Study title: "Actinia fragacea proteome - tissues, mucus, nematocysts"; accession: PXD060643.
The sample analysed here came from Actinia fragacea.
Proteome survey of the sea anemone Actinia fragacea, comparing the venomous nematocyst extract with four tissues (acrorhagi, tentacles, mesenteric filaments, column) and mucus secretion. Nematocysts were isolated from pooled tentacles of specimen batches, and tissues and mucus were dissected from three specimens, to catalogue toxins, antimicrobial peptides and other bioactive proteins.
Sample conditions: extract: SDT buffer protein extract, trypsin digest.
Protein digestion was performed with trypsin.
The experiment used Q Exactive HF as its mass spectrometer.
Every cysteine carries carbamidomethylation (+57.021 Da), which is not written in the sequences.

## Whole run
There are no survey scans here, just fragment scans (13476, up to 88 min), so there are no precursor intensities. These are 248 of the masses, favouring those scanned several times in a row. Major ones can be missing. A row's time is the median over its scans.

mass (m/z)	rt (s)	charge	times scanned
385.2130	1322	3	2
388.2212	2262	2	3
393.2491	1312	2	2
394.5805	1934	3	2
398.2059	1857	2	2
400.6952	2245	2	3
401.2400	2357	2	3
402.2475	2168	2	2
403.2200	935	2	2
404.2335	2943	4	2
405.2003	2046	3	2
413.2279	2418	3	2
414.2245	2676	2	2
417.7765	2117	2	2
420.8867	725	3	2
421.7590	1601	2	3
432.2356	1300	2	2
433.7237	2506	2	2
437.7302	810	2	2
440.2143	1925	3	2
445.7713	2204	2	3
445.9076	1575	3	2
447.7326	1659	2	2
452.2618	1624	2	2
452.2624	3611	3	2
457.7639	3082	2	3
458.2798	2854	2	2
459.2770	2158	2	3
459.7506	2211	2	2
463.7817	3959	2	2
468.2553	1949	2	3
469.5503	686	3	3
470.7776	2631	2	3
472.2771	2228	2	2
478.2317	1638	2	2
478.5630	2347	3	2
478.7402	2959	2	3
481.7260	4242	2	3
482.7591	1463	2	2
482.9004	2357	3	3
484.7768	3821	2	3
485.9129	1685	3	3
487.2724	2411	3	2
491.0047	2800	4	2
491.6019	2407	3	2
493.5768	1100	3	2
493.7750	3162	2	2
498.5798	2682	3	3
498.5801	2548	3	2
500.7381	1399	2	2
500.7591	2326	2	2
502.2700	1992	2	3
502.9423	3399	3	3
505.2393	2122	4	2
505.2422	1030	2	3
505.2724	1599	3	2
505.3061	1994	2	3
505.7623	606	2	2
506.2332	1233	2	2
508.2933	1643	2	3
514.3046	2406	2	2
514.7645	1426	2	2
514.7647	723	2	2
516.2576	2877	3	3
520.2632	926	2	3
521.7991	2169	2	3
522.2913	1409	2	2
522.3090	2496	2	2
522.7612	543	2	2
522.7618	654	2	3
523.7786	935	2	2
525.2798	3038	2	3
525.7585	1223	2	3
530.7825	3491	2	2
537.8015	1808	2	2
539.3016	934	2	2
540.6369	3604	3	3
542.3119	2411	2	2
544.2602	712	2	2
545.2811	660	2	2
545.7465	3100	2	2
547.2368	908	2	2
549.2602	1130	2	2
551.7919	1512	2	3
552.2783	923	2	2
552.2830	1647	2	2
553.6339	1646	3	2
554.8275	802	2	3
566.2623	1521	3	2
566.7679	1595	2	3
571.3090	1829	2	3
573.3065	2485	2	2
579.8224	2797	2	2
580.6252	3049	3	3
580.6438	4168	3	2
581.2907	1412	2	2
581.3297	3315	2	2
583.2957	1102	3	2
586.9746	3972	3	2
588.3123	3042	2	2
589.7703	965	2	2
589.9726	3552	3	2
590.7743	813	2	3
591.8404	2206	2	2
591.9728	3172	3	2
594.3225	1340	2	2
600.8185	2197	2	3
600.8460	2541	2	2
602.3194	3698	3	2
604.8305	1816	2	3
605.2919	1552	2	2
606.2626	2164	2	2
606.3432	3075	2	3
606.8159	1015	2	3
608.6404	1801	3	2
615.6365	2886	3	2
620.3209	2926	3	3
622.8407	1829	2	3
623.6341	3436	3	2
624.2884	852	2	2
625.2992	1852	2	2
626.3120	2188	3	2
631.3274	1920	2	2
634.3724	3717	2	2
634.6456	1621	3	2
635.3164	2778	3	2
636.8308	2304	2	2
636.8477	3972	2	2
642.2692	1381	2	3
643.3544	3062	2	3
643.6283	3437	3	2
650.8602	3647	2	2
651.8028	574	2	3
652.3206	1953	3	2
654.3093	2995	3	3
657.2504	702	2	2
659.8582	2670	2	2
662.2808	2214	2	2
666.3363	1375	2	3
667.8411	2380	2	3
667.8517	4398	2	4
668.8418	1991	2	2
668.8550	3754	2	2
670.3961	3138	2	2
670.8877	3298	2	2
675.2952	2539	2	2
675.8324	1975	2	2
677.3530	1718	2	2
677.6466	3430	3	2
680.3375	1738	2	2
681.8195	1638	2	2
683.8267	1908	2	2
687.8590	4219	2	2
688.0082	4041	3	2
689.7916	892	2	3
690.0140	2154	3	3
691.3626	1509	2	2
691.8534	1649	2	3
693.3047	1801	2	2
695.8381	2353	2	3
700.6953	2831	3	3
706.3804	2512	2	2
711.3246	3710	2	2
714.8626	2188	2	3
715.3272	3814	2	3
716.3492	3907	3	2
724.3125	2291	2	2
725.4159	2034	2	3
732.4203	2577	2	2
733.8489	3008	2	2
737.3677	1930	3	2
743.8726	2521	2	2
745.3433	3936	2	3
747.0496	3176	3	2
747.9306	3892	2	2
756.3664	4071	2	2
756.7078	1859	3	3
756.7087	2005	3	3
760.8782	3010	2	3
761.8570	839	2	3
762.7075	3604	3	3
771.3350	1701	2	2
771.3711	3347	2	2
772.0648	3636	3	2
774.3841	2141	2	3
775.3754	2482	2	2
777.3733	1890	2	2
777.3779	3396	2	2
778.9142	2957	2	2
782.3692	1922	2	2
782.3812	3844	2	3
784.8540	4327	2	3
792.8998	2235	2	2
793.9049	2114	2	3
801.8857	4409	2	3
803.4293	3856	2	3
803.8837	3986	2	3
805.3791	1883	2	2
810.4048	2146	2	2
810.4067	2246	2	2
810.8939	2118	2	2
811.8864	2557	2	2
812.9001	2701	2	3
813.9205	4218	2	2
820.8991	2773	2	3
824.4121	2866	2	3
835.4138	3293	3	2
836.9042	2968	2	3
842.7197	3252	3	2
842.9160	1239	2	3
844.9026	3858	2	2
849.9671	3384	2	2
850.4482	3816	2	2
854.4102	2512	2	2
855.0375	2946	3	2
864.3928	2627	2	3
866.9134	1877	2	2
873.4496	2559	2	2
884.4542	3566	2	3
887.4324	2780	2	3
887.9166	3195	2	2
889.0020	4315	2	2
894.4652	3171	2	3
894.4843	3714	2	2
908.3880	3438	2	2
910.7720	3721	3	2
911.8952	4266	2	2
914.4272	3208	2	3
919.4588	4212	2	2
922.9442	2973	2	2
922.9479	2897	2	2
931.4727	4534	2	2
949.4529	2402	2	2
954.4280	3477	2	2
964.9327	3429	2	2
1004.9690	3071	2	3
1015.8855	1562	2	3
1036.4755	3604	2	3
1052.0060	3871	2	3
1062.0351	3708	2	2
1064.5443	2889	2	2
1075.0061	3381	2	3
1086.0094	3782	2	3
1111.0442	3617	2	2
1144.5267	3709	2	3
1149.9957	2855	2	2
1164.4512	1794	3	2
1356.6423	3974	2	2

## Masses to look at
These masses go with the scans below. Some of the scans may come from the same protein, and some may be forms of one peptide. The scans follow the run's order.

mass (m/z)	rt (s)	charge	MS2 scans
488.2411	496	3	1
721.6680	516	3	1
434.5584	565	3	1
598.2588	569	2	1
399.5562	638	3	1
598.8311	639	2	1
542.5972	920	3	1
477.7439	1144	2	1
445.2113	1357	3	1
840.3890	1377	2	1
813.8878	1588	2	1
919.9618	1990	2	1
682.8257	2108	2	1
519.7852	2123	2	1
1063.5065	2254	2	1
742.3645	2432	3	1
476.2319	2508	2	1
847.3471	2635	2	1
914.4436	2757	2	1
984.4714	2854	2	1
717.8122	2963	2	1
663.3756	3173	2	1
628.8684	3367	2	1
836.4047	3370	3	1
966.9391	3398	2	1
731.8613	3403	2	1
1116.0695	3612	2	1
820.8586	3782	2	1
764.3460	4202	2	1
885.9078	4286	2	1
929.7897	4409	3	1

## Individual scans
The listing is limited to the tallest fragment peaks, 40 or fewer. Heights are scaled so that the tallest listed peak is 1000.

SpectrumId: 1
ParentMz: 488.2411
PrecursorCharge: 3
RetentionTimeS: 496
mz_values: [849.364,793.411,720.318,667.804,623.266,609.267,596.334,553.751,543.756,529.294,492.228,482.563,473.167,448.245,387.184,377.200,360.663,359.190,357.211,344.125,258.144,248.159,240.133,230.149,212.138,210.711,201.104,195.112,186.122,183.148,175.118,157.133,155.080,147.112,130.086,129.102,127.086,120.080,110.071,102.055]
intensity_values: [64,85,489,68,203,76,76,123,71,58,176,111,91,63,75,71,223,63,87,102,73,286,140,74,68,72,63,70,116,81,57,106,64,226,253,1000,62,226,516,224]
Plausible peptides:
  KVEKEEPMDETK	98%
Source protein: Heterogeneous nuclear ribonucleoprotein U-like protein 1 (LOC116303734, A0A6P8IS67, Actinia tenebrosa)
Peak labels:
| m/z | ion |
|---|---|
| 129.10 | y1-H2O |
| 720.32 | y6 |
| 248.16 | y2 |
| 130.09 | y1-NH3 |
| 147.11 | y1 |
| 102.06 | Imm-E |
| 360.66 | y6^2 |
| 623.27 | y5 |
| 492.23 | y4 |
| 240.13 | internal EK-H2O |
| 553.75 | y9^2 |
| 482.56 | prec-NH3^3 |
| 344.13 | internal PMD |
| 473.17 | internal EPMD |
| 357.21 | b3 |
| 609.27 | y10-H2O^2 |
| 596.33 | b5-H2O |
| 387.18 | internal EKE |
| 230.15 | y2-H2O |
| 258.14 | internal EK |
| 377.20 | y3 |
| 543.76 | b9^2 |
| 667.80 | y11^2 |
| 849.36 | y7 |
| 359.19 | y3-H2O |

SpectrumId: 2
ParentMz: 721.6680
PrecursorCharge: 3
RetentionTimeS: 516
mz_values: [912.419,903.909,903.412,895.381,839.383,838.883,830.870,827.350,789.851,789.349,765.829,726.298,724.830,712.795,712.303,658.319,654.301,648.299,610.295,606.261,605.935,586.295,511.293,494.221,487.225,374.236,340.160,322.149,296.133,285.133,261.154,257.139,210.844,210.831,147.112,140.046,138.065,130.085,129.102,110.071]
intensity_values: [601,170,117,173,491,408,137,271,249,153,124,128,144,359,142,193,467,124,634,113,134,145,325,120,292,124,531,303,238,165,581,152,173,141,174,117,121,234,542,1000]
Plausible peptides:
  TTHFVEGGDHGNREDHINK	99%
Source protein: Large ribosomal subunit protein uL30 (LOC116297251, A0A6P8I9H4, Actinia tenebrosa)
Peak labels:
| m/z | ion |
|---|---|
| 110.07 | Imm-H |
| 610.30 | y10^2 |
| 912.42 | y16^2 |
| 261.15 | y2 |
| 129.10 | y1-H2O |
| 340.16 | b3 |
| 839.38 | y15^2 M+1 |
| 654.30 | y17^3 |
| 838.88 | y15^2 |
| 511.29 | y4 |
| 322.15 | b3-H2O |
| 487.23 | b4 |
| 789.85 | y14^2 M+1 |
| 130.09 | y1-NH3 |
| 147.11 | y1 |
| 895.38 | b16^2 |
| 903.91 | y16-NH3^2 |
| 285.13 | internal HF |
| 789.35 | y14^2 |
| 257.14 | internal HF-CO |
| 586.30 | b5 |
| 724.83 | y13^2 |
| 374.24 | y3 |
| 903.41 | y16-H2O^2 |

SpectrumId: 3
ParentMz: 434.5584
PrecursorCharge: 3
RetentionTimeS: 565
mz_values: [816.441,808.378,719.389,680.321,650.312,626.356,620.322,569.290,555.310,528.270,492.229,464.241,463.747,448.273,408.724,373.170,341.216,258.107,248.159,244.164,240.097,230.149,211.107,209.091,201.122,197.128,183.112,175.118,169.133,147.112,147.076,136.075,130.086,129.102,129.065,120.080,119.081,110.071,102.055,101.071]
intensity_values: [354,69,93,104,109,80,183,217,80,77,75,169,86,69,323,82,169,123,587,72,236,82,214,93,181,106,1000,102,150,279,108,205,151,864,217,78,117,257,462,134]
Plausible peptides:
  EVEQPVKEDTK	99%
Source protein: Apoptotic chromatin condensation inducer in the nucleus-like isoform X1 (LOC116289686, A0A6P8H7U3, Actinia tenebrosa)
Peak labels:
| m/z | ion |
|---|---|
| 129.10 | y1-H2O |
| 248.16 | y2 |
| 102.06 | a1 |
| 816.44 | y7 |
| 408.72 | y7^2 |
| 147.11 | y1 |
| 240.10 | internal EQ-H2O |
| 569.29 | internal PVKED |
| 211.11 | b2-H2O |
| 620.32 | y5 |
| 201.12 | a2 |
| 464.24 | y8-NH3^2 |
| 130.09 | y1-NH3 |
| 169.13 | internal PV-CO |
| 101.07 | Imm-Q |
| 258.11 | internal EQ |
| 197.13 | internal PV |
| 719.39 | y6 |
| 463.75 | y8-H2O^2 |
| 373.17 | internal KED |
| 230.15 | y2-H2O |
| 528.27 | y9-H2O^2 |
| 492.23 | y4 |

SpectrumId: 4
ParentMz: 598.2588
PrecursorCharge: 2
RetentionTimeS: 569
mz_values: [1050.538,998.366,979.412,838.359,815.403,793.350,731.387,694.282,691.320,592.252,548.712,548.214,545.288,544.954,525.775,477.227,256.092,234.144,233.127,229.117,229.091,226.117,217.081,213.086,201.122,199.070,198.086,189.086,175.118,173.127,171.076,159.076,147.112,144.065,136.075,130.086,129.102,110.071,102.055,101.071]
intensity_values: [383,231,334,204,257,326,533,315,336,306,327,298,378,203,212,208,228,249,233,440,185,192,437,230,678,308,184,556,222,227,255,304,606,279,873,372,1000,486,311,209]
Plausible peptides:
  VEEM(ox)VDENSK	98%
Source protein: Apoptotic chromatin condensation inducer in the nucleus-like isoform X1 (LOC116289686, A0A6P8H7U3, Actinia tenebrosa)
Peak labels:
| m/z | ion |
|---|---|
| 129.10 | y1-H2O |
| 201.12 | a2 |
| 147.11 | y1 |
| 229.12 | b2 |
| 130.09 | y1-NH3 |
| 691.32 | y6 |
| 102.06 | Imm-E |
| 592.25 | y5 |
| 234.14 | y2 |
| 477.23 | y4 |
| 838.36 | y7 |

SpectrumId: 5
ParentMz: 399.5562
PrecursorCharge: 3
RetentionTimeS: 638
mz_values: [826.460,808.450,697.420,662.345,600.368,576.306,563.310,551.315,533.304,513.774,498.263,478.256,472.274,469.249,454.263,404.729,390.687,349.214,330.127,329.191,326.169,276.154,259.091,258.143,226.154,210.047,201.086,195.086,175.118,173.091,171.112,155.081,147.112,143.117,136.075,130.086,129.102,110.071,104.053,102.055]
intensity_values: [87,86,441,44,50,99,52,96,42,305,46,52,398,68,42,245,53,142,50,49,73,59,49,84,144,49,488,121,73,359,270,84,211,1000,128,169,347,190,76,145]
Plausible peptides:
  AVAEEPKPVEK	99%
Source protein: Apoptotic chromatin condensation inducer in the nucleus-like isoform X1 (LOC116289686, A0A6P8H7U3, Actinia tenebrosa)
Peak labels:
| m/z | ion |
|---|---|
| 143.12 | a2 |
| 201.09 | internal AE |
| 697.42 | y6 |
| 472.27 | y4 |
| 173.09 | internal AE-CO |
| 129.10 | y1-H2O |
| 513.77 | y9^2 |
| 171.11 | b2 |
| 404.73 | y7-H2O^2 |
| 147.11 | y1 |
| 130.09 | y1-NH3 |
| 102.06 | Imm-E |
| 226.15 | internal PK |
| 349.21 | y6^2 |
| 551.32 | internal PKPVE |
| 826.46 | y7 |
| 808.45 | y7-H2O |
| 258.14 | y2-H2O |
| 326.17 | internal PVE |
| 469.25 | y8-H2O^2 |
| 276.15 | y2 |
| 563.31 | y10^2 |
| 478.26 | y8^2 |
| 330.13 | internal AEE |
| 600.37 | y5 |
| 259.09 | internal EE |
| 454.26 | y4-H2O |

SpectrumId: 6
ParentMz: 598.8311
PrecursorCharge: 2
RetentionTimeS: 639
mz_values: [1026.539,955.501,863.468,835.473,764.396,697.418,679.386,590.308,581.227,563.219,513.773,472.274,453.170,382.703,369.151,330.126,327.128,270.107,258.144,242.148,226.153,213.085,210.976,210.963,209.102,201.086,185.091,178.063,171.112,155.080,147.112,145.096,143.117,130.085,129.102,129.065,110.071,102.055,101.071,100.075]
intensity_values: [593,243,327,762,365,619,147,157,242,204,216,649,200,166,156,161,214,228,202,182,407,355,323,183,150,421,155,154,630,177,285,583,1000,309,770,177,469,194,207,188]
The same neutral mass as scan 5, in a different charge state and at about the same time. Shared peaks include that scan's b2, y1, y4, y6 and y9^2.
Plausible peptides:
  AVAEEPKPVEK	99%
Source protein: Apoptotic chromatin condensation inducer in the nucleus-like isoform X1 (LOC116289686, A0A6P8H7U3, Actinia tenebrosa)
Peak labels:
| m/z | ion |
|---|---|
| 143.12 | a2 |
| 129.10 | y1-H2O |
| 472.27 | y4 |
| 171.11 | b2 |
| 697.42 | y6 |
| 1026.54 | y9 |
| 130.09 | y1-NH3 |
| 147.11 | y1 |
| 955.50 | y8 |
| 513.77 | y9^2 |
| 258.14 | y2-H2O |
| 102.06 | Imm-E |
| 242.15 | b3 |
| 330.13 | internal AEE |
| 590.31 | prec-NH3^2 |

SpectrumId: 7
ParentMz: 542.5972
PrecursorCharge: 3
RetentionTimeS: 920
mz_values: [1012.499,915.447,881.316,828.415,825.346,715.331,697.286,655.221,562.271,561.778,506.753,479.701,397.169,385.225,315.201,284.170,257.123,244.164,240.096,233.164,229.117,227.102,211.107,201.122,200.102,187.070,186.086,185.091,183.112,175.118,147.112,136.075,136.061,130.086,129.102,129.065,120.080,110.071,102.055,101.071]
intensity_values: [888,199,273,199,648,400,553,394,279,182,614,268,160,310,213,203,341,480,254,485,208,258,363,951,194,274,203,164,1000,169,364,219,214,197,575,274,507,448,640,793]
Plausible peptides: no peptide assigned

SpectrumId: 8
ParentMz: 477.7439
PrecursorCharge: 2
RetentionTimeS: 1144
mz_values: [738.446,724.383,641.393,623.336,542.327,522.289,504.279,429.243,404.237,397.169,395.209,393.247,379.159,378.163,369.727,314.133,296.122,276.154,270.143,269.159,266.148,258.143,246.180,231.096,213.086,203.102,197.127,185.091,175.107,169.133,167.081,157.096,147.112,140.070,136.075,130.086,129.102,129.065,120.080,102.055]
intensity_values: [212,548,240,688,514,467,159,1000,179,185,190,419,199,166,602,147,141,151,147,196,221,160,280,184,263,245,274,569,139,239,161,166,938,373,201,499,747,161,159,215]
Plausible peptides:
  ETTTEFVK	99%
Source protein: Translocon-associated protein subunit alpha (LOC116305411, A0A6P8IVP0, Actinia tenebrosa)
Peak labels:
| m/z | ion |
|---|---|
| 147.11 | y1 |
| 129.10 | y1-H2O |
| 623.34 | y5 |
| 724.38 | y6 |
| 130.09 | y1-NH3 |
| 522.29 | y4 |
| 393.25 | y3 |
| 246.18 | y2 |
| 213.09 | b2-H2O |
| 203.10 | a2 |
| 102.06 | a1 |
| 231.10 | b2 |
| 378.16 | internal TEF |
| 504.28 | y4-H2O |
| 120.08 | Imm-F |
| 314.13 | b3-H2O |

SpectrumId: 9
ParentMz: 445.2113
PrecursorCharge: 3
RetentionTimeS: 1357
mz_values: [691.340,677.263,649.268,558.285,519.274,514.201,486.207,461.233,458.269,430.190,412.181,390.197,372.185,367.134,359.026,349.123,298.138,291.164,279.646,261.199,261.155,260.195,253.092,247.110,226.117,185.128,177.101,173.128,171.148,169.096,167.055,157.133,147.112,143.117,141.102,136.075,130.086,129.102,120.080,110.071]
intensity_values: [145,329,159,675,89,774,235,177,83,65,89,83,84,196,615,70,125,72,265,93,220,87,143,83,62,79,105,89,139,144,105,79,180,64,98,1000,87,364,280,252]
Plausible peptides:
  HDNFYVPAENK	99%
Source protein: Large ribosomal subunit protein uL30 (LOC116297251, A0A6P8I9H4, Actinia tenebrosa)
Peak labels:
| m/z | ion |
|---|---|
| 136.08 | Imm-Y |
| 514.20 | b4 |
| 558.29 | y5 |
| 129.10 | y1-H2O |
| 677.26 | b5 |
| 120.08 | Imm-F |
| 279.65 | y5^2 |
| 110.07 | Imm-H |
| 486.21 | a4 |
| 261.16 | y2 |
| 367.13 | b3 |
| 147.11 | y1 |
| 461.23 | y4 |
| 649.27 | a5 |
| 169.10 | internal PA |
| 253.09 | b2 |
| 298.14 | internal PAE |
| 141.10 | internal PA-CO |
| 412.18 | internal PAEN |
| 130.09 | y1-NH3 |
| 372.19 | y3-H2O |
| 390.20 | y3 |
| 349.12 | b3-H2O |

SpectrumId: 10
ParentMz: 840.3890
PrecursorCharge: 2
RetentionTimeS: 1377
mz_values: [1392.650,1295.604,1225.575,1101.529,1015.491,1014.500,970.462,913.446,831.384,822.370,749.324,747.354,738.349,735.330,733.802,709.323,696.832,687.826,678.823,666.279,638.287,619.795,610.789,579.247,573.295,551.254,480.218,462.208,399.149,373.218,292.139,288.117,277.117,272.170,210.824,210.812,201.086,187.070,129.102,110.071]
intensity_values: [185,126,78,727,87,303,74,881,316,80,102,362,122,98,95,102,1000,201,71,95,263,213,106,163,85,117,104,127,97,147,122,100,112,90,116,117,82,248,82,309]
Plausible peptides:
  GETPGHSTPGWAETPR	99%
Source protein: Splicing factor 3B subunit 1 (LOC116293217, A0A6P8HJB8, Actinia tenebrosa)
Peak labels:
| m/z | ion |
|---|---|
| 696.83 | y13^2 |
| 913.45 | y8 |
| 1101.53 | y10 |
| 747.35 | y14^2 |
| 831.38 | prec-H2O^2 |
| 110.07 | Imm-H |
| 1014.50 | y9 |
| 638.29 | a7 |
| 187.07 | b2 |
| 619.80 | y11^2 |
| 687.83 | y13-H2O^2 |
| 1392.65 | y13 |
| 579.25 | b6 |
| 373.22 | y3 |
| 1295.60 | y12 |
| 738.35 | y14-H2O^2 |
| 292.14 | internal PGH |
| 551.25 | a6 |
| 610.79 | y11-H2O^2 |
| 480.22 | internal PGHST |
| 288.12 | b3 |
| 666.28 | b7 |
| 272.17 | y2 |
| 573.30 | y5 |
| 201.09 | internal AE |

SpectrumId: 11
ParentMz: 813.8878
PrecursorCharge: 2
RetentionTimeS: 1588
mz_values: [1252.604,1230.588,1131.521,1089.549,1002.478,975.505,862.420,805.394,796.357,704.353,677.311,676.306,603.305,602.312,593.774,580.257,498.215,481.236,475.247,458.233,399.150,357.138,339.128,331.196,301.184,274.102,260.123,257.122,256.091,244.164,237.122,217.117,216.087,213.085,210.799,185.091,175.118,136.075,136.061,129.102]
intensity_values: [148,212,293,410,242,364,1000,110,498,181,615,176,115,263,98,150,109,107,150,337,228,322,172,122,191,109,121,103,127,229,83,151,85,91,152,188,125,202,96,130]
Plausible peptides:
  DGTTYNLGTTQGSSPK	99%
Source protein: Beta,beta-carotene 9',10'-oxygenase-like (LOC116295436, A0A6P8HRU3, Actinia tenebrosa)
Peak labels:
| m/z | ion |
|---|---|
| 862.42 | y9 |
| 1089.55 | y11 |
| 975.51 | y10 |
| 357.14 | b4-H2O |
| 244.16 | y2 |
| 136.08 | Imm-Y |
| 185.09 | internal SP |
| 704.35 | y7 |
| 475.25 | y5 |
| 1252.60 | y12 |
| 129.10 | y1-H2O |
| 256.09 | b3-H2O |
| 331.20 | y3 |
| 260.12 | internal GTT |
| 603.31 | y6 |
| 805.39 | y8 |
| 274.10 | b3 |

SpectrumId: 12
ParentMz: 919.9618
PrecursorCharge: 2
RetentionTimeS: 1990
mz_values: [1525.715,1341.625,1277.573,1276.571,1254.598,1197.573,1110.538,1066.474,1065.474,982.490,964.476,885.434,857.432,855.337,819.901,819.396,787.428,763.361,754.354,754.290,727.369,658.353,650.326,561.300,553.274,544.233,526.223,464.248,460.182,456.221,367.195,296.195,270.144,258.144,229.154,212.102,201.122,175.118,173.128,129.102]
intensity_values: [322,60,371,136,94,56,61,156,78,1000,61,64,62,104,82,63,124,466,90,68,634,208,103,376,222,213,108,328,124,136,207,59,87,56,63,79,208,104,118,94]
Plausible peptides:
  ISIPSSGSQPGTPPAEGTR	99%
Source protein: Apoptotic chromatin condensation inducer in the nucleus-like isoform X1 (LOC116289686, A0A6P8H7U3, Actinia tenebrosa)
Peak labels:
| m/z | ion |
|---|---|
| 982.49 | y10 |
| 727.37 | y7 |
| 763.36 | y16^2 |
| 1525.72 | y16 |
| 544.23 | internal PSSGSQ |
| 201.12 | b2 |
| 367.20 | internal TPPA |
| 173.13 | a2 |
| 175.12 | y1 |
| 1254.60 | y13 |
| 754.35 | y16-H2O^2 |
| 819.90 | y17^2 |
| 885.43 | y9 |
| 857.43 | b9 |
| 1110.54 | y11 |
| 964.48 | y10-H2O |
| 1341.63 | y14 |
| 296.20 | b3-H2O |
| 1197.57 | y12 |

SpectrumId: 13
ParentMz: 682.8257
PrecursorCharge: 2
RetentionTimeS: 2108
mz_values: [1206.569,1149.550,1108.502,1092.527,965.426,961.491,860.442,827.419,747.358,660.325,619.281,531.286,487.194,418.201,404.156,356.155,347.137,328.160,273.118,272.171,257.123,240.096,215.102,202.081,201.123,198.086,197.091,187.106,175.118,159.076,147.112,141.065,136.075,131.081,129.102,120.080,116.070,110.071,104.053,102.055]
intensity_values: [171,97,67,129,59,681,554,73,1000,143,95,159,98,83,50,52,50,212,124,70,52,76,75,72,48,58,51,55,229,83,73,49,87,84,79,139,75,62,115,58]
Plausible peptides:
  ASGGMTISELQDR	99%
Source protein: Acyl carrier protein (LOC116308882, A0A6P8JG38, Actinia tenebrosa)
Peak labels:
| m/z | ion |
|---|---|
| 747.36 | y6 |
| 961.49 | y8 |
| 860.44 | y7 |
| 175.12 | y1 |
| 1206.57 | y11 |
| 531.29 | y4 |
| 660.33 | y5 |
| 1092.53 | y9 |
| 273.12 | b4 |
| 104.05 | Imm-M |
| 487.19 | b6-H2O |
| 1149.55 | y10 |
| 131.08 | a2 |
| 159.08 | b2 |
| 418.20 | y3 |
| 202.08 | internal SGG |
| 198.09 | b3-H2O |
| 102.06 | Imm-E |
| 347.14 | internal GGMT |
| 404.16 | b5 |
| 141.07 | b2-H2O |
| 201.12 | internal IS |

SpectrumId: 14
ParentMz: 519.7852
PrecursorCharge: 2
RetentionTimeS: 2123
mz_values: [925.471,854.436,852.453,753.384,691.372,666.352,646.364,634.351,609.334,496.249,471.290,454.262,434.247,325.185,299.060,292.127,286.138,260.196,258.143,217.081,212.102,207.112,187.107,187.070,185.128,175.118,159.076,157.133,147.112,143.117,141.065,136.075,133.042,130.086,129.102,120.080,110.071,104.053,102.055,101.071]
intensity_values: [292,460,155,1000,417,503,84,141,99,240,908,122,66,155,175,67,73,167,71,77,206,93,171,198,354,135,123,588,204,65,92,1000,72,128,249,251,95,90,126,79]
Plausible peptides:
  IAYGYPNLK	99%
Source protein: Large ribosomal subunit protein uL30 (LOC116297251, A0A6P8I9H4, Actinia tenebrosa)
Peak labels:
| m/z | ion |
|---|---|
| 136.08 | Imm-Y |
| 471.29 | y4 |
| 157.13 | a2 |
| 854.44 | y7 |
| 691.37 | y6 |
| 185.13 | b2 |
| 925.47 | y8 |
| 129.10 | y1-H2O |
| 212.10 | internal PN |
| 147.11 | y1 |
| 260.20 | y2 |
| 325.19 | internal PNL |
| 634.35 | y5 |
| 130.09 | y1-NH3 |
| 454.26 | y4-NH3 |
| 292.13 | internal AYG |

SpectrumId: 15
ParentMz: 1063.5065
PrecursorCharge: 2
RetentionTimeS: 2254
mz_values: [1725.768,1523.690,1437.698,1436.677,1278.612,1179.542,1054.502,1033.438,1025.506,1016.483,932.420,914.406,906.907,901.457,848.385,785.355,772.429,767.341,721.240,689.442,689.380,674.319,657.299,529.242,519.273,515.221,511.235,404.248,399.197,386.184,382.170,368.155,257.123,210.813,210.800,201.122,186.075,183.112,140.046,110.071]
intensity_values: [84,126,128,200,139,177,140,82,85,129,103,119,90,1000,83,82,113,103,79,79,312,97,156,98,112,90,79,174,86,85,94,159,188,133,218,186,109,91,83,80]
Plausible peptides:
  VTLSDSSGTVYDPDGIDKEK	99%
Source protein: Glutamate dehydrogenase (LOC116301251, A0A6P8IH17, Actinia tenebrosa)
Peak labels:
| m/z | ion |
|---|---|
| 901.46 | y8 |
| 689.38 | y6 |
| 1436.68 | y13 |
| 201.12 | b2 |
| 1179.54 | y10 |
| 404.25 | y3 |
| 1054.50 | prec-H2O^2 |
| 1278.61 | y11 |
| 1016.48 | y9 |
| 519.27 | y4 |
| 183.11 | b2-H2O |
| 906.91 | y17^2 |
| 1725.77 | y16 |

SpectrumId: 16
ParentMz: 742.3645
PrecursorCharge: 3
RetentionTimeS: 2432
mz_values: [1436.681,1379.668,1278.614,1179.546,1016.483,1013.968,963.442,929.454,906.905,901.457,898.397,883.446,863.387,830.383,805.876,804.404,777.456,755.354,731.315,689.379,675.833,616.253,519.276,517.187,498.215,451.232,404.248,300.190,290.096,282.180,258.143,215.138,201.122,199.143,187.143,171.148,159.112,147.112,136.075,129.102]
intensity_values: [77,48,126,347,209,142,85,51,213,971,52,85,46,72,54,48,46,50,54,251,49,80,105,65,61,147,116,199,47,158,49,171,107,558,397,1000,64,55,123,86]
Compared with scan 15, this peptide measures about 99.07 Da heavier. Recurring here: scan 15's y4, y6, y8, y9, y10, y11, y13 and y17^2. Moved by the same mass: that scan's b2 to 300.19 (b3 here).
Plausible peptides:
  VVTLSDSSGTVYDPDGIDKEK	99%
Source protein: Glutamate dehydrogenase (LOC116301251, A0A6P8IH17, Actinia tenebrosa)
Peak labels:
| m/z | ion |
|---|---|
| 171.15 | a2 |
| 901.46 | y8 |
| 199.14 | b2 |
| 187.14 | internal TL-CO |
| 1179.55 | y10 |
| 689.38 | y6 |
| 906.91 | y17^2 |
| 1016.48 | y9 |
| 300.19 | b3 |
| 215.14 | internal TL |
| 282.18 | b3-H2O |
| 451.23 | y8^2 |
| 1013.97 | y19^2 |
| 1278.61 | y11 |
| 136.08 | Imm-Y |
| 404.25 | y3 |
| 201.12 | internal VT |
| 519.28 | y4 |
| 129.10 | y1-H2O |
| 883.45 | y8-H2O |
| 963.44 | y18^2 |
| 1436.68 | y13 |
| 498.22 | internal PDGID |
| 147.11 | y1 |
| 805.88 | y15^2 |
| 898.40 | y17-NH3^2 |
| 929.45 | b10-H2O |
| 258.14 | y2-H2O |
| 804.40 | y7 |
| 1379.67 | y12 |
| 290.10 | internal SDS |
| 863.39 | y16^2 |

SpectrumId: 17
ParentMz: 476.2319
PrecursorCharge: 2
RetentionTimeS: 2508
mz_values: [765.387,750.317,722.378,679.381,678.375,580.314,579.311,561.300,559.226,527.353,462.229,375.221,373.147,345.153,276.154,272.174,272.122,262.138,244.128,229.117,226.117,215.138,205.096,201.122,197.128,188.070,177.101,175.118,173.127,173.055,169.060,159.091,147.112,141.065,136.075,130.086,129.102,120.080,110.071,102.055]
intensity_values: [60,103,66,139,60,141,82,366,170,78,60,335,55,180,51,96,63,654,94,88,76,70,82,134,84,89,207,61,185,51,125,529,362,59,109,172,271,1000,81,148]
Plausible peptides:
  EGGFWIDK	99%
Source protein: Apoptotic chromatin condensation inducer in the nucleus-like isoform X1 (LOC116289686, A0A6P8H7U3, Actinia tenebrosa)
Peak labels:
| m/z | ion |
|---|---|
| 120.08 | Imm-F |
| 262.14 | y2 |
| 159.09 | Imm-W |
| 561.30 | y4 |
| 147.11 | y1 |
| 375.22 | y3 |
| 129.10 | y1-H2O |
| 177.10 | internal GF-CO |
| 130.09 | y1-NH3 |
| 559.23 | b5-H2O |
| 102.06 | a1 |
| 201.12 | internal ID-CO |
| 169.06 | b2-H2O |
| 244.13 | y2-H2O |
| 229.12 | internal ID |
| 205.10 | internal GF |
| 765.39 | y6 |
| 373.15 | b4-H2O |

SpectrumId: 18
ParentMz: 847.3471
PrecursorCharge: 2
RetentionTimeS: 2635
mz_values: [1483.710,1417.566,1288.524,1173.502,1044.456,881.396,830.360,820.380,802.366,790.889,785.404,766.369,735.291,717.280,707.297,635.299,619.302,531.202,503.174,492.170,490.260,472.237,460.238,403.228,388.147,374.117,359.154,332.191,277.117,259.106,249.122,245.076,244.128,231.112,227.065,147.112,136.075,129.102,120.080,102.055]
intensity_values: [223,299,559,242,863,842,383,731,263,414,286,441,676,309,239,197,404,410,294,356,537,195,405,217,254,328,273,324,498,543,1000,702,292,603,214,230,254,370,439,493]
Plausible peptides:
  EFEDEYDFESANAK	99%
Source protein: Protein LSM14 homolog A-like (LOC116304728, A0A6P8ITX6, Actinia tenebrosa)
Peak labels:
| m/z | ion |
|---|---|
| 249.12 | a2 |
| 1044.46 | y9 |
| 881.40 | y8 |
| 245.08 | internal ED |
| 1288.52 | y11 |
| 259.11 | b2-H2O |
| 490.26 | y5 |
| 277.12 | b2 |
| 102.06 | a1 |
| 766.37 | y7 |
| 120.08 | Imm-F |
| 619.30 | y6 |
| 129.10 | y1-H2O |
| 374.12 | internal EDE |
| 332.19 | y3 |
| 1417.57 | y12 |
| 503.17 | b4-H2O |
| 136.08 | Imm-Y |
| 388.15 | b3-H2O |
| 1173.50 | y10 |
| 147.11 | y1 |
| 403.23 | y4 |
| 227.07 | internal ED-H2O |

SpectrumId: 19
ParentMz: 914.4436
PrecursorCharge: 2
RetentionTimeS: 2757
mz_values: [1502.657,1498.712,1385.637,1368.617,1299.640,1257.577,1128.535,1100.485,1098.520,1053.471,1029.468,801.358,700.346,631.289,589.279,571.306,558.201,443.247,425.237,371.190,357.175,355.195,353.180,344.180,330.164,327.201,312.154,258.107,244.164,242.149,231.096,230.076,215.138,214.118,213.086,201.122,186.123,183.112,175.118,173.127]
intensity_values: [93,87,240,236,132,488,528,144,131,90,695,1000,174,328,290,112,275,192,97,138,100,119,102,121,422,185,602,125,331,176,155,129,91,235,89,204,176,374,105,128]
Plausible peptides:
  VTELQEVDLPDSEEPK	99%
Source protein: Heterogeneous nuclear ribonucleoprotein U-like protein 1 (LOC116303734, A0A6P8IS67, Actinia tenebrosa)
Peak labels:
| m/z | ion |
|---|---|
| 801.36 | y7 |
| 1029.47 | y9 |
| 312.15 | b3-H2O |
| 1128.54 | y10 |
| 1257.58 | y11 |
| 330.16 | b3 |
| 183.11 | b2-H2O |
| 244.16 | y2 |
| 589.28 | y5 |
| 558.20 | internal PDSEE |
| 1385.64 | y12 |
| 1368.62 | y12-NH3 |
| 201.12 | b2 |
| 443.25 | b4 |
| 242.15 | internal LQ |
| 700.35 | b6 |
| 231.10 | internal TE |
| 371.19 | internal ELQ |
| 173.13 | a2 |
| 258.11 | internal QE |
| 344.18 | internal TEL |
| 355.20 | y3-H2O |
| 571.31 | b5 |
| 353.18 | internal ELQ-H2O |
| 357.18 | internal QEV |
| 425.24 | b4-H2O |
| 213.09 | internal PD |
| 1498.71 | y13 |

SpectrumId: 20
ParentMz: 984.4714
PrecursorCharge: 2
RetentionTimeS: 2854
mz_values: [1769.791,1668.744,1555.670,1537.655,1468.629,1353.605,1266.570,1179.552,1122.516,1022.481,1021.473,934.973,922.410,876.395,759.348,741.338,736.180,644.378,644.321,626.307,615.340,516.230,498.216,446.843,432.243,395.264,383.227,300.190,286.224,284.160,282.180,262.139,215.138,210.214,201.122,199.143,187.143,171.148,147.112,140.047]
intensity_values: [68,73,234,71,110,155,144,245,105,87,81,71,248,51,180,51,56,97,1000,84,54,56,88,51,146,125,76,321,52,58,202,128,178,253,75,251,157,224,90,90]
Against scan 16, the neutral mass is about 257.14 Da lighter. Shared peaks include that scan's b2, b3 and y1. Shifted by that mass: that scan's y4 to 262.14 (y2 here), y6 to 432.24 (y4 here), y8 to 644.32 (y6 here), y9 to 759.35 (y7 here), y10 to 922.41 (y8 here).
Plausible peptides:
  VVTLSDSSGTVYDPDGIDK	99%
Source protein: Glutamate dehydrogenase (LOC116301251, A0A6P8IH17, Actinia tenebrosa)
Peak labels:
| m/z | ion |
|---|---|
| 644.32 | y6 |
| 300.19 | b3 |
| 199.14 | b2 |
| 922.41 | y8 |
| 1179.55 | y11 |
| 1555.67 | y15 |
| 171.15 | a2 |
| 282.18 | b3-H2O |
| 759.35 | y7 |
| 215.14 | internal TL |
| 187.14 | internal TL-CO |
| 1353.61 | y13 |
| 432.24 | y4 |
| 1266.57 | y12 |
| 262.14 | y2 |
| 395.26 | b4-H2O |
| 1468.63 | y14 |
| 1122.52 | y10 |
| 147.11 | y1 |
| 498.22 | internal PDGID |
| 1022.48 | y9 M+1 |
| 626.31 | y6-H2O |
| 1021.47 | y9 |
| 201.12 | internal VT |
| 1668.74 | y16 |
| 1537.66 | y15-H2O |
| 1769.79 | y17 |
| 615.34 | b6 |
| 876.40 | y17-H2O^2 |
| 741.34 | y7-H2O |

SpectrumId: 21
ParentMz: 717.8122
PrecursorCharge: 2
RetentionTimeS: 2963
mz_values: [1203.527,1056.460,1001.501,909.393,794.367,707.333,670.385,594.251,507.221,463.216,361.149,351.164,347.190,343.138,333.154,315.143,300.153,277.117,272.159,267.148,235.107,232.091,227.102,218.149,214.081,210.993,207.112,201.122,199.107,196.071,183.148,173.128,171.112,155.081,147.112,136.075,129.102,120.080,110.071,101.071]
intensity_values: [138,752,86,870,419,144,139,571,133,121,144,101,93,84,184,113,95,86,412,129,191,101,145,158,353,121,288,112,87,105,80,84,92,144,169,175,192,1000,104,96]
Plausible peptides:
  GSSFFDSISCEAK	99%
Source protein: Protein LSM14 homolog A-like (LOC116304728, A0A6P8ITX6, Actinia tenebrosa)
Peak labels:
| m/z | ion |
|---|---|
| 120.08 | Imm-F |
| 909.39 | y8 |
| 1056.46 | y9 |
| 594.25 | y5 |
| 794.37 | y7 |
| 214.08 | b3-H2O |
| 207.11 | internal SF-CO |
| 129.10 | y1-H2O |
| 235.11 | internal SF |
| 147.11 | y1 |
| 218.15 | y2 |
| 707.33 | y6 |
| 361.15 | b4-H2O |
| 1203.53 | y10 |
| 507.22 | y4 |
| 463.22 | internal FDSI |
| 201.12 | y2-NH3 |
| 232.09 | b3 |
| 347.19 | y3 |

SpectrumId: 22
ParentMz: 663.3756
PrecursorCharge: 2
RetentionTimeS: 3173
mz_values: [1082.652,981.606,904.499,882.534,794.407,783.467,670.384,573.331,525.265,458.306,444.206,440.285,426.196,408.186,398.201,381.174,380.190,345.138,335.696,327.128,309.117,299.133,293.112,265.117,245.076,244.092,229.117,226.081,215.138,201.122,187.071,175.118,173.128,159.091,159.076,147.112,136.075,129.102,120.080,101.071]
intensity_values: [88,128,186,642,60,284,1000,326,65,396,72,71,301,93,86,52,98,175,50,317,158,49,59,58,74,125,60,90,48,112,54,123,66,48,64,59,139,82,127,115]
Plausible peptides:
  ENTVVLPN(deam)GILR	99%
Source protein: Cilia- and flagella-associated protein 70-like (LOC116290017, A0A6P8HB54, Actinia tenebrosa)
Peak labels:
| m/z | ion |
|---|---|
| 670.38 | y6 |
| 882.53 | y8 |
| 458.31 | y4 |
| 573.33 | y5 |
| 327.13 | b3-H2O |
| 426.20 | b4-H2O |
| 783.47 | y7 |
| 345.14 | b3 |
| 981.61 | y9 |
| 244.09 | b2 |
| 175.12 | y1 |
| 201.12 | internal TV |
| 226.08 | b2-H2O |
| 1082.65 | y10 |
| 444.21 | b4 |
| 173.13 | internal TV-CO |
| 525.27 | b5-H2O |
| 335.70 | y6^2 |

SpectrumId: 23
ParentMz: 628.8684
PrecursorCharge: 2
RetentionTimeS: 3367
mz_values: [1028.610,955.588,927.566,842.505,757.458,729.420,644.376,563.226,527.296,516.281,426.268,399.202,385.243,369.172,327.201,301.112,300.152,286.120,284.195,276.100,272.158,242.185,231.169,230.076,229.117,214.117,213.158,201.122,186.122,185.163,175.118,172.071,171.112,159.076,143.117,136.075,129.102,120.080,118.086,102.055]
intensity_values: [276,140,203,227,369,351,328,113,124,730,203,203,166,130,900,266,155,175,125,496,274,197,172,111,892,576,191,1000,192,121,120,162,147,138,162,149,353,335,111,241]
Plausible peptides:
  VETGILKPGMLV	99%
Source protein: Elongation factor 1-alpha (LOC116294151, A0A6P8HMH9, Actinia tenebrosa)
Peak labels:
| m/z | ion |
|---|---|
| 201.12 | a2 |
| 229.12 | b2 |
| 516.28 | y5 |
| 757.46 | y7 |
| 644.38 | y6 |
| 1028.61 | y10 |
| 272.16 | internal TGI |
| 102.06 | Imm-E |
| 399.20 | internal PGML |
| 927.57 | y9 |
| 213.16 | y2-H2O |
| 286.12 | internal PGM |
| 231.17 | y2 |
| 385.24 | internal TGIL |
| 369.17 | b4-H2O |
| 284.20 | internal GIL |
| 118.09 | y1 |

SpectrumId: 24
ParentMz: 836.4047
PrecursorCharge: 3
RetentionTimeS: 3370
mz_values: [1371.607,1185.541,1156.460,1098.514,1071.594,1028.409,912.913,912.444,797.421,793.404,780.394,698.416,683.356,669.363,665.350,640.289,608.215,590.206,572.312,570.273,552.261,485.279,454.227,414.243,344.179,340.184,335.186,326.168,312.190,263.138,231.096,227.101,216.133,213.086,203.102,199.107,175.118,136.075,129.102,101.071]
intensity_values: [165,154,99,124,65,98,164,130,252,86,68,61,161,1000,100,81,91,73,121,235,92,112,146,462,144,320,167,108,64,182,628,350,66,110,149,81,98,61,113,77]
Plausible peptides:
  TEIPEIPDLQGESGEDQPSAPAAR	99%
Source protein: UV excision repair protein RAD23 (LOC116298505, A0A6P8I2V1, Actinia tenebrosa)
Peak labels:
| m/z | ion |
|---|---|
| 669.36 | y7 |
| 231.10 | b2 |
| 414.24 | y4 |
| 227.10 | internal PE |
| 340.18 | internal EIP |
| 797.42 | y8 |
| 570.27 | b5 |
| 335.19 | y7^2 |
| 1371.61 | y14 |
| 912.91 | y18^2 |
| 683.36 | b6 |
| 1185.54 | y12 |
| 203.10 | a2 |
| 454.23 | internal PDLQ |
| 344.18 | b3 |
| 912.44 | y9 |
| 1098.51 | y11 |
| 572.31 | y6 |
| 485.28 | y5 |
| 213.09 | b2-H2O |
| 326.17 | b3-H2O |
| 665.35 | b6-H2O |
| 175.12 | y1 |
| 552.26 | b5-H2O |
| 640.29 | internal PDLQGE |
| 199.11 | internal PE-CO |
| 101.07 | Imm-Q |
| 780.39 | y8-NH3 |

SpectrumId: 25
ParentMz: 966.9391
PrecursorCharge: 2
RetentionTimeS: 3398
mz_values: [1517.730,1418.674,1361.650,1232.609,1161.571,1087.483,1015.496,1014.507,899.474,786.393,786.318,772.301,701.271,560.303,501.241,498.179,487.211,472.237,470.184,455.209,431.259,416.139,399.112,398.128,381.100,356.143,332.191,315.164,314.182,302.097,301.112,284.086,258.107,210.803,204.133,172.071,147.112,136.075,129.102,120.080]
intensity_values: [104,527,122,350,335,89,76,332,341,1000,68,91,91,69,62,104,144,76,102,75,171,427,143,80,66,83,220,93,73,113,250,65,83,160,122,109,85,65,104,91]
Plausible peptides:
  NGEDVGEAFDLPEEVQGK	90%
Source protein: Heterogeneous nuclear ribonucleoprotein U-like protein 1 (LOC116303734, A0A6P8IS67, Actinia tenebrosa)
Peak labels:
| m/z | ion |
|---|---|
| 786.39 | y7 |
| 1418.67 | y13 |
| 416.14 | b4 |
| 1232.61 | y11 |
| 899.47 | y8 |
| 1161.57 | y10 |
| 1014.51 | y9 |
| 301.11 | b3 |
| 332.19 | y3 |
| 431.26 | y4 |
| 399.11 | b4-NH3 |
| 204.13 | y2 |
| 1361.65 | y12 |
| 302.10 | internal GED |
| 172.07 | b2 |
| 129.10 | y1-H2O |
| 498.18 | b5-NH3 |
| 1517.73 | y14 |
| 315.16 | y3-NH3 |
| 701.27 | b7 |
| 772.30 | b8 |
| 120.08 | Imm-F |
| 147.11 | y1 |
| 258.11 | internal GEA |
| 356.14 | internal PEE |
| 398.13 | b4-H2O |
| 455.21 | internal DLPE |
| 314.18 | y3-H2O |
| 560.30 | y5 |
| 284.09 | b3-NH3 |

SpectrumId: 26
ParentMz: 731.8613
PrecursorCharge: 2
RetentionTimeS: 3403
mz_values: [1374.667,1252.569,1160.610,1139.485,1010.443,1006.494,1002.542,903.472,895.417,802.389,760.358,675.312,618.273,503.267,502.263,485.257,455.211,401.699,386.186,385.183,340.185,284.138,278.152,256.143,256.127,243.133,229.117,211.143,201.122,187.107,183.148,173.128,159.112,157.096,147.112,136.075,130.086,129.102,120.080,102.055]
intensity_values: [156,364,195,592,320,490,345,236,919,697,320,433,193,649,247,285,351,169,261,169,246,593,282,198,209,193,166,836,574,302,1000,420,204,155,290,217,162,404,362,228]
Plausible peptides:
  LPIEDPYLEDMK	99%
Source protein: SWI/SNF complex subunit SMARCC2-like (LOC116287162, A0A6P8H2M2, Actinia tenebrosa)
Peak labels:
| m/z | ion |
|---|---|
| 183.15 | a2 |
| 895.42 | y7 |
| 211.14 | b2 |
| 1139.49 | y9 |
| 675.31 | y11^2 |
| 129.10 | y1-H2O |
| 1252.57 | y10 |
| 455.21 | internal PIED |
| 1010.44 | y8 |
| 147.11 | y1 |
| 278.15 | y2 |
| 340.19 | internal PIE |
| 102.06 | Imm-E |
| 136.08 | Imm-Y |
| 618.27 | y5-NH3 |
| 130.09 | y1-NH3 |

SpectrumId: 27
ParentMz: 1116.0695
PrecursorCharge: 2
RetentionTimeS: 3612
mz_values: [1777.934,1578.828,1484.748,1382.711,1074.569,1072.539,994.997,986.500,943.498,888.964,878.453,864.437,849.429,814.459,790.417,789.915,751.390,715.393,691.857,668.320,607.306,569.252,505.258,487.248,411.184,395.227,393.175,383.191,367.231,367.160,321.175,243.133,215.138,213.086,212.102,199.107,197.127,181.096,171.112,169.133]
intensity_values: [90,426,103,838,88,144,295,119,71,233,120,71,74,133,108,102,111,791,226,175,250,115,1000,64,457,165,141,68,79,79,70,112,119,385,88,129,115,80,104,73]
Plausible peptides:
  ELPDPTPVPNVEEVPIPSSSK	90%
Source protein: SWI/SNF complex subunit SMARCC2-like (LOC116287162, A0A6P8H2M2, Actinia tenebrosa)
Peak labels:
| m/z | ion |
|---|---|
| 505.26 | y5 |
| 1382.71 | y13 |
| 715.39 | y7 |
| 411.18 | internal PDPT |
| 1578.83 | y15 |
| 213.09 | internal PD |
| 995.00 | y19^2 |
| 607.31 | internal PDPTPV |
| 888.96 | y17^2 |
| 691.86 | y13^2 |
| 668.32 | internal PNVEEV |
| 395.23 | internal PTPV |
| 1072.54 | y10 |
| 814.46 | y8 |
| 199.11 | internal PT |
| 215.14 | a2 |
| 986.50 | y19-NH3^2 |
| 569.25 | internal PNVEE |
| 197.13 | internal PV |
| 243.13 | b2 |
| 790.42 | y15^2 M+1 |
| 171.11 | internal PT-CO |
| 789.92 | y15^2 |
| 212.10 | internal PN |
| 181.10 | internal PT-H2O |
| 849.43 | b8 |
| 169.13 | internal PV-CO |
| 943.50 | y9 |
| 321.18 | y3 |
| 487.25 | y5-H2O |

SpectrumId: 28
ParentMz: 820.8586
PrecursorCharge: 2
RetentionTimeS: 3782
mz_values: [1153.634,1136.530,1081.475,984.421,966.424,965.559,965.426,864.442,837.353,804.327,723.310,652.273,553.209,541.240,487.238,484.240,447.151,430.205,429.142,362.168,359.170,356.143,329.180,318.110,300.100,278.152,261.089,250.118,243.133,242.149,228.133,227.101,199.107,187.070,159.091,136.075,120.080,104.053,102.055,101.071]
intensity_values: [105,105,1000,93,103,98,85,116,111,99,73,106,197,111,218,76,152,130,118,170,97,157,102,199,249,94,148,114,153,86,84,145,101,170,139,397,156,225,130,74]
Plausible peptides:
  EGMELPFNAVCDMK	99%
Source protein: Heterogeneous nuclear ribonucleoprotein U-like protein 1 (LOC116303734, A0A6P8IS67, Actinia tenebrosa)
Peak labels:
| m/z | ion |
|---|---|
| 1081.48 | y9 |
| 300.10 | b3-H2O |
| 104.05 | Imm-M |
| 318.11 | b3 |
| 553.21 | y4 |
| 187.07 | b2 |
| 120.08 | Imm-F |
| 243.13 | internal EL |
| 447.15 | b4 |
| 261.09 | internal ME |
| 102.06 | a1 |
| 430.21 | internal PFNA |
| 429.14 | b4-H2O |
| 541.24 | y9^2 |
| 837.35 | y7 |
| 652.27 | y5 |
| 359.17 | internal PFN |
| 278.15 | y2 |
| 984.42 | y8 |
| 723.31 | y6 |

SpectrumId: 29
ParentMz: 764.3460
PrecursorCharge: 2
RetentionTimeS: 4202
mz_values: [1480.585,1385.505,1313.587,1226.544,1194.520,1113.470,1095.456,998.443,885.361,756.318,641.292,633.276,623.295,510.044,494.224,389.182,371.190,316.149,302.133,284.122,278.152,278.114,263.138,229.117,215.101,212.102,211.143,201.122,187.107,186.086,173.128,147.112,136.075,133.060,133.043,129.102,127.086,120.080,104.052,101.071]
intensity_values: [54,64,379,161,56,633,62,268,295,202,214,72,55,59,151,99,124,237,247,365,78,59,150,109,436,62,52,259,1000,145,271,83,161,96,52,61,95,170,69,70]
Plausible peptides:
  DVSLDLEDFSEMK	99%
Source protein: Eukaryotic translation initiation factor 2 subunit 2 (LOC116302125, A0A6P8IKC1, Actinia tenebrosa)
Peak labels:
| m/z | ion |
|---|---|
| 187.11 | a2 |
| 1113.47 | y9 |
| 215.10 | b2 |
| 1313.59 | y11 |
| 284.12 | b3-H2O |
| 885.36 | y7 |
| 173.13 | internal SL-CO |
| 998.44 | y8 |
| 201.12 | internal SL |
| 302.13 | b3 |
| 316.15 | internal SLD |
| 641.29 | y5 |
| 756.32 | y6 |
| 120.08 | Imm-F |
| 1226.54 | y10 |
| 494.22 | y4 |
| 229.12 | internal LD |
| 389.18 | y3-H2O |
| 147.11 | y1 |
| 278.15 | y2 |
| 104.05 | Imm-M |
| 1095.46 | y9-H2O |
| 129.10 | y1-H2O |

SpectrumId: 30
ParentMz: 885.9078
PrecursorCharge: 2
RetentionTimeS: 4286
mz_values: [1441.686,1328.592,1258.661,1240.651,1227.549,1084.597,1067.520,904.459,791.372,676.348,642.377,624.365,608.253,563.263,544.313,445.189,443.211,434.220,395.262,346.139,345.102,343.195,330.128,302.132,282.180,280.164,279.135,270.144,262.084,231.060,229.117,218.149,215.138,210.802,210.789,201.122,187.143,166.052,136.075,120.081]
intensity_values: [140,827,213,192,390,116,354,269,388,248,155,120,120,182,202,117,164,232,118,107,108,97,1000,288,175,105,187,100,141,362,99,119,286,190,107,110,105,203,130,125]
Plausible peptides:
  DDVITCYLDLESEAK	99%
Source protein: Heterogeneous nuclear ribonucleoprotein U-like protein 1 (LOC116303734, A0A6P8IS67, Actinia tenebrosa)
Peak labels:
| m/z | ion |
|---|---|
| 330.13 | b3 |
| 1328.59 | y11 |
| 1227.55 | y10 |
| 791.37 | y7 |
| 231.06 | b2 |
| 1067.52 | y9 |
| 302.13 | a3 |
| 215.14 | internal IT |
| 904.46 | y8 |
| 676.35 | y6 |
| 434.22 | y4 |
| 563.26 | y5 |
| 443.21 | b4 |
| 262.08 | internal TC |
| 1441.69 | y12 |
| 136.08 | Imm-Y |
| 218.15 | y2 |
| 445.19 | internal DLES |
| 201.12 | y2-NH3 |
| 187.14 | internal IT-CO |
| 229.12 | internal LD |

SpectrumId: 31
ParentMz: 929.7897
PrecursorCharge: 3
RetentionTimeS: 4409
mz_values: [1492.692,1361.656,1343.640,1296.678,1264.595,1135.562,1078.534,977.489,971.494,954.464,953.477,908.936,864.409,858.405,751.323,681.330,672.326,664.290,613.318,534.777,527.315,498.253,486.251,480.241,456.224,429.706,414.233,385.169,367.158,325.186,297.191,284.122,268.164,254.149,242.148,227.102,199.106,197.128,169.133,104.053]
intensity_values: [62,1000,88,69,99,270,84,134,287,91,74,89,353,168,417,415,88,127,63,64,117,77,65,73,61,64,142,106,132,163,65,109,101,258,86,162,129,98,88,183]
Plausible peptides:
  ATLQIGNCLPVGAMPEGTIISCVEEK	90%
Source protein: Large ribosomal subunit protein uL2 (LOC116300781, A0A6P8IFR2, Actinia tenebrosa)
Peak labels:
| m/z | ion |
|---|---|
| 1361.66 | y12 |
| 751.32 | y6 |
| 681.33 | y12^2 |
| 864.41 | y7 |
| 971.49 | b9 |
| 1135.56 | y10 |
| 254.15 | internal PVG |
| 104.05 | Imm-M |
| 858.41 | b8 |
| 325.19 | internal PVGA |
| 227.10 | internal PE |
| 414.23 | b4 |
| 977.49 | y8 |
| 367.16 | y6-H2O^2 |
| 199.11 | internal PE-CO |
| 664.29 | y5 |
| 527.32 | b5 |
| 284.12 | internal PEG |
| 385.17 | internal PEGT |
| 268.16 | b3-H2O |
| 1264.60 | y11 |
| 197.13 | internal PV |
| 954.46 | b9-NH3 |
| 908.94 | y17^2 |
| 672.33 | y12-H2O^2 |
| 1343.64 | y12-H2O |
| 169.13 | internal PV-CO |
| 242.15 | internal LQ |
| 1078.53 | y9 |
| 498.25 | internal PEGTI |
| 953.48 | b9-H2O |
| 480.24 | y8-H2O^2 |
| 486.25 | y4-H2O |
| 1492.69 | y13 |
| 456.22 | internal PVGAM |

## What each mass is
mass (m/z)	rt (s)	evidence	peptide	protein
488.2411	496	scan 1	KVEKEEPMDETK	Heterogeneous nuclear ribonucleoprotein U-like protein 1 (A0A6P8IS67)
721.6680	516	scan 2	TTHFVEGGDHGNREDHINK	Large ribosomal subunit protein uL30 (A0A6P8I9H4)
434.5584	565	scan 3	EVEQPVKEDTK	Apoptotic chromatin condensation inducer in the nucleus-like isoform X1 (A0A6P8H7U3)
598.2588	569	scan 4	VEEM(ox)VDENSK	Apoptotic chromatin condensation inducer in the nucleus-like isoform X1 (A0A6P8H7U3)
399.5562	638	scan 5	AVAEEPKPVEK	Apoptotic chromatin condensation inducer in the nucleus-like isoform X1 (A0A6P8H7U3)
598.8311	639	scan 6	AVAEEPKPVEK	Apoptotic chromatin condensation inducer in the nucleus-like isoform X1 (A0A6P8H7U3)
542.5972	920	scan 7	unassigned	-
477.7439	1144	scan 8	ETTTEFVK	Translocon-associated protein subunit alpha (A0A6P8IVP0)
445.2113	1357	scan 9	HDNFYVPAENK	Large ribosomal subunit protein uL30 (A0A6P8I9H4)
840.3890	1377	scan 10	GETPGHSTPGWAETPR	Splicing factor 3B subunit 1 (A0A6P8HJB8)
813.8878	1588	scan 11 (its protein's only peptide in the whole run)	DGTTYNLGTTQGSSPK	Beta,beta-carotene 9',10'-oxygenase-like (A0A6P8HRU3) (rests on one peptide)
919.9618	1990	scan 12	ISIPSSGSQPGTPPAEGTR	Apoptotic chromatin condensation inducer in the nucleus-like isoform X1 (A0A6P8H7U3)
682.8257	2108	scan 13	ASGGMTISELQDR	Acyl carrier protein (A0A6P8JG38)
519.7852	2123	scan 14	IAYGYPNLK	Large ribosomal subunit protein uL30 (A0A6P8I9H4)
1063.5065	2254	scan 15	VTLSDSSGTVYDPDGIDKEK	Glutamate dehydrogenase (A0A6P8IH17)
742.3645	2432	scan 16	VVTLSDSSGTVYDPDGIDKEK	Glutamate dehydrogenase (A0A6P8IH17)
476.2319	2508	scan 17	EGGFWIDK	Apoptotic chromatin condensation inducer in the nucleus-like isoform X1 (A0A6P8H7U3)
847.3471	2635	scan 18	EFEDEYDFESANAK	Protein LSM14 homolog A-like (A0A6P8ITX6)
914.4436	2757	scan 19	VTELQEVDLPDSEEPK	Heterogeneous nuclear ribonucleoprotein U-like protein 1 (A0A6P8IS67)
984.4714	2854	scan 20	VVTLSDSSGTVYDPDGIDK	Glutamate dehydrogenase (A0A6P8IH17)
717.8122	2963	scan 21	GSSFFDSISCEAK	Protein LSM14 homolog A-like (A0A6P8ITX6)
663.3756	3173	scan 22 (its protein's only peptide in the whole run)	ENTVVLPN(deam)GILR	Cilia- and flagella-associated protein 70-like (A0A6P8HB54) (rests on one peptide)
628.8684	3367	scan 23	VETGILKPGMLV	Elongation factor 1-alpha (A0A6P8HMH9)
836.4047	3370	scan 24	TEIPEIPDLQGESGEDQPSAPAAR	UV excision repair protein RAD23 (A0A6P8I2V1)
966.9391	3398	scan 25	NGEDVGEAFDLPEEVQGK	Heterogeneous nuclear ribonucleoprotein U-like protein 1 (A0A6P8IS67)
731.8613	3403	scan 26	LPIEDPYLEDMK	SWI/SNF complex subunit SMARCC2-like (A0A6P8H2M2)
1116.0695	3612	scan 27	ELPDPTPVPNVEEVPIPSSSK	SWI/SNF complex subunit SMARCC2-like (A0A6P8H2M2)
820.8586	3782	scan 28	EGMELPFNAVCDMK	Heterogeneous nuclear ribonucleoprotein U-like protein 1 (A0A6P8IS67)
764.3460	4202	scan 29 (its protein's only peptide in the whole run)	DVSLDLEDFSEMK	Eukaryotic translation initiation factor 2 subunit 2 (A0A6P8IKC1) (rests on one peptide)
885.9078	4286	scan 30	DDVITCYLDLESEAK	Heterogeneous nuclear ribonucleoprotein U-like protein 1 (A0A6P8IS67)
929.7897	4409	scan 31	ATLQIGNCLPVGAMPEGTIISCVEEK	Large ribosomal subunit protein uL2 (A0A6P8IFR2)

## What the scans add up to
- Scans 1, 19, 25, 28 and 30: 5 peptides of Heterogeneous nuclear ribonucleoprotein U-like protein 1 (LOC116303734, A0A6P8IS67, Actinia tenebrosa). These scans cover residues 160-171, 264-279, 326-340, 347-364 and 545-558 of its 842 residues.
- Scans 2, 9 and 14: 3 peptides of Large ribosomal subunit protein uL30 (LOC116297251, A0A6P8I9H4, Actinia tenebrosa). These scans cover residues 75-85, 137-145 and 221-239 of its 245 residues.
- Scans 3, 4, 5, 6, 12 and 17: 5 peptides of Apoptotic chromatin condensation inducer in the nucleus-like isoform X1 (LOC116289686, A0A6P8H7U3, Actinia tenebrosa). These scans cover residues 481-490, 564-574, 587-605, 791-798 and 857-867 of its 1007 residues.
- Scans 15, 16 and 20: 3 peptides of Glutamate dehydrogenase (LOC116301251, A0A6P8IH17, Actinia tenebrosa). These scans cover residues 299-319 of its 490 residues.
- Scans 18 and 21: 2 peptides of Protein LSM14 homolog A-like (LOC116304728, A0A6P8ITX6, Actinia tenebrosa). These scans cover residues 278-291 and 337-349 of its 456 residues.
- Scans 26 and 27: 2 peptides of SWI/SNF complex subunit SMARCC2-like (LOC116287162, A0A6P8H2M2, Actinia tenebrosa). These scans cover residues 341-361 and 664-675 of its 1140 residues.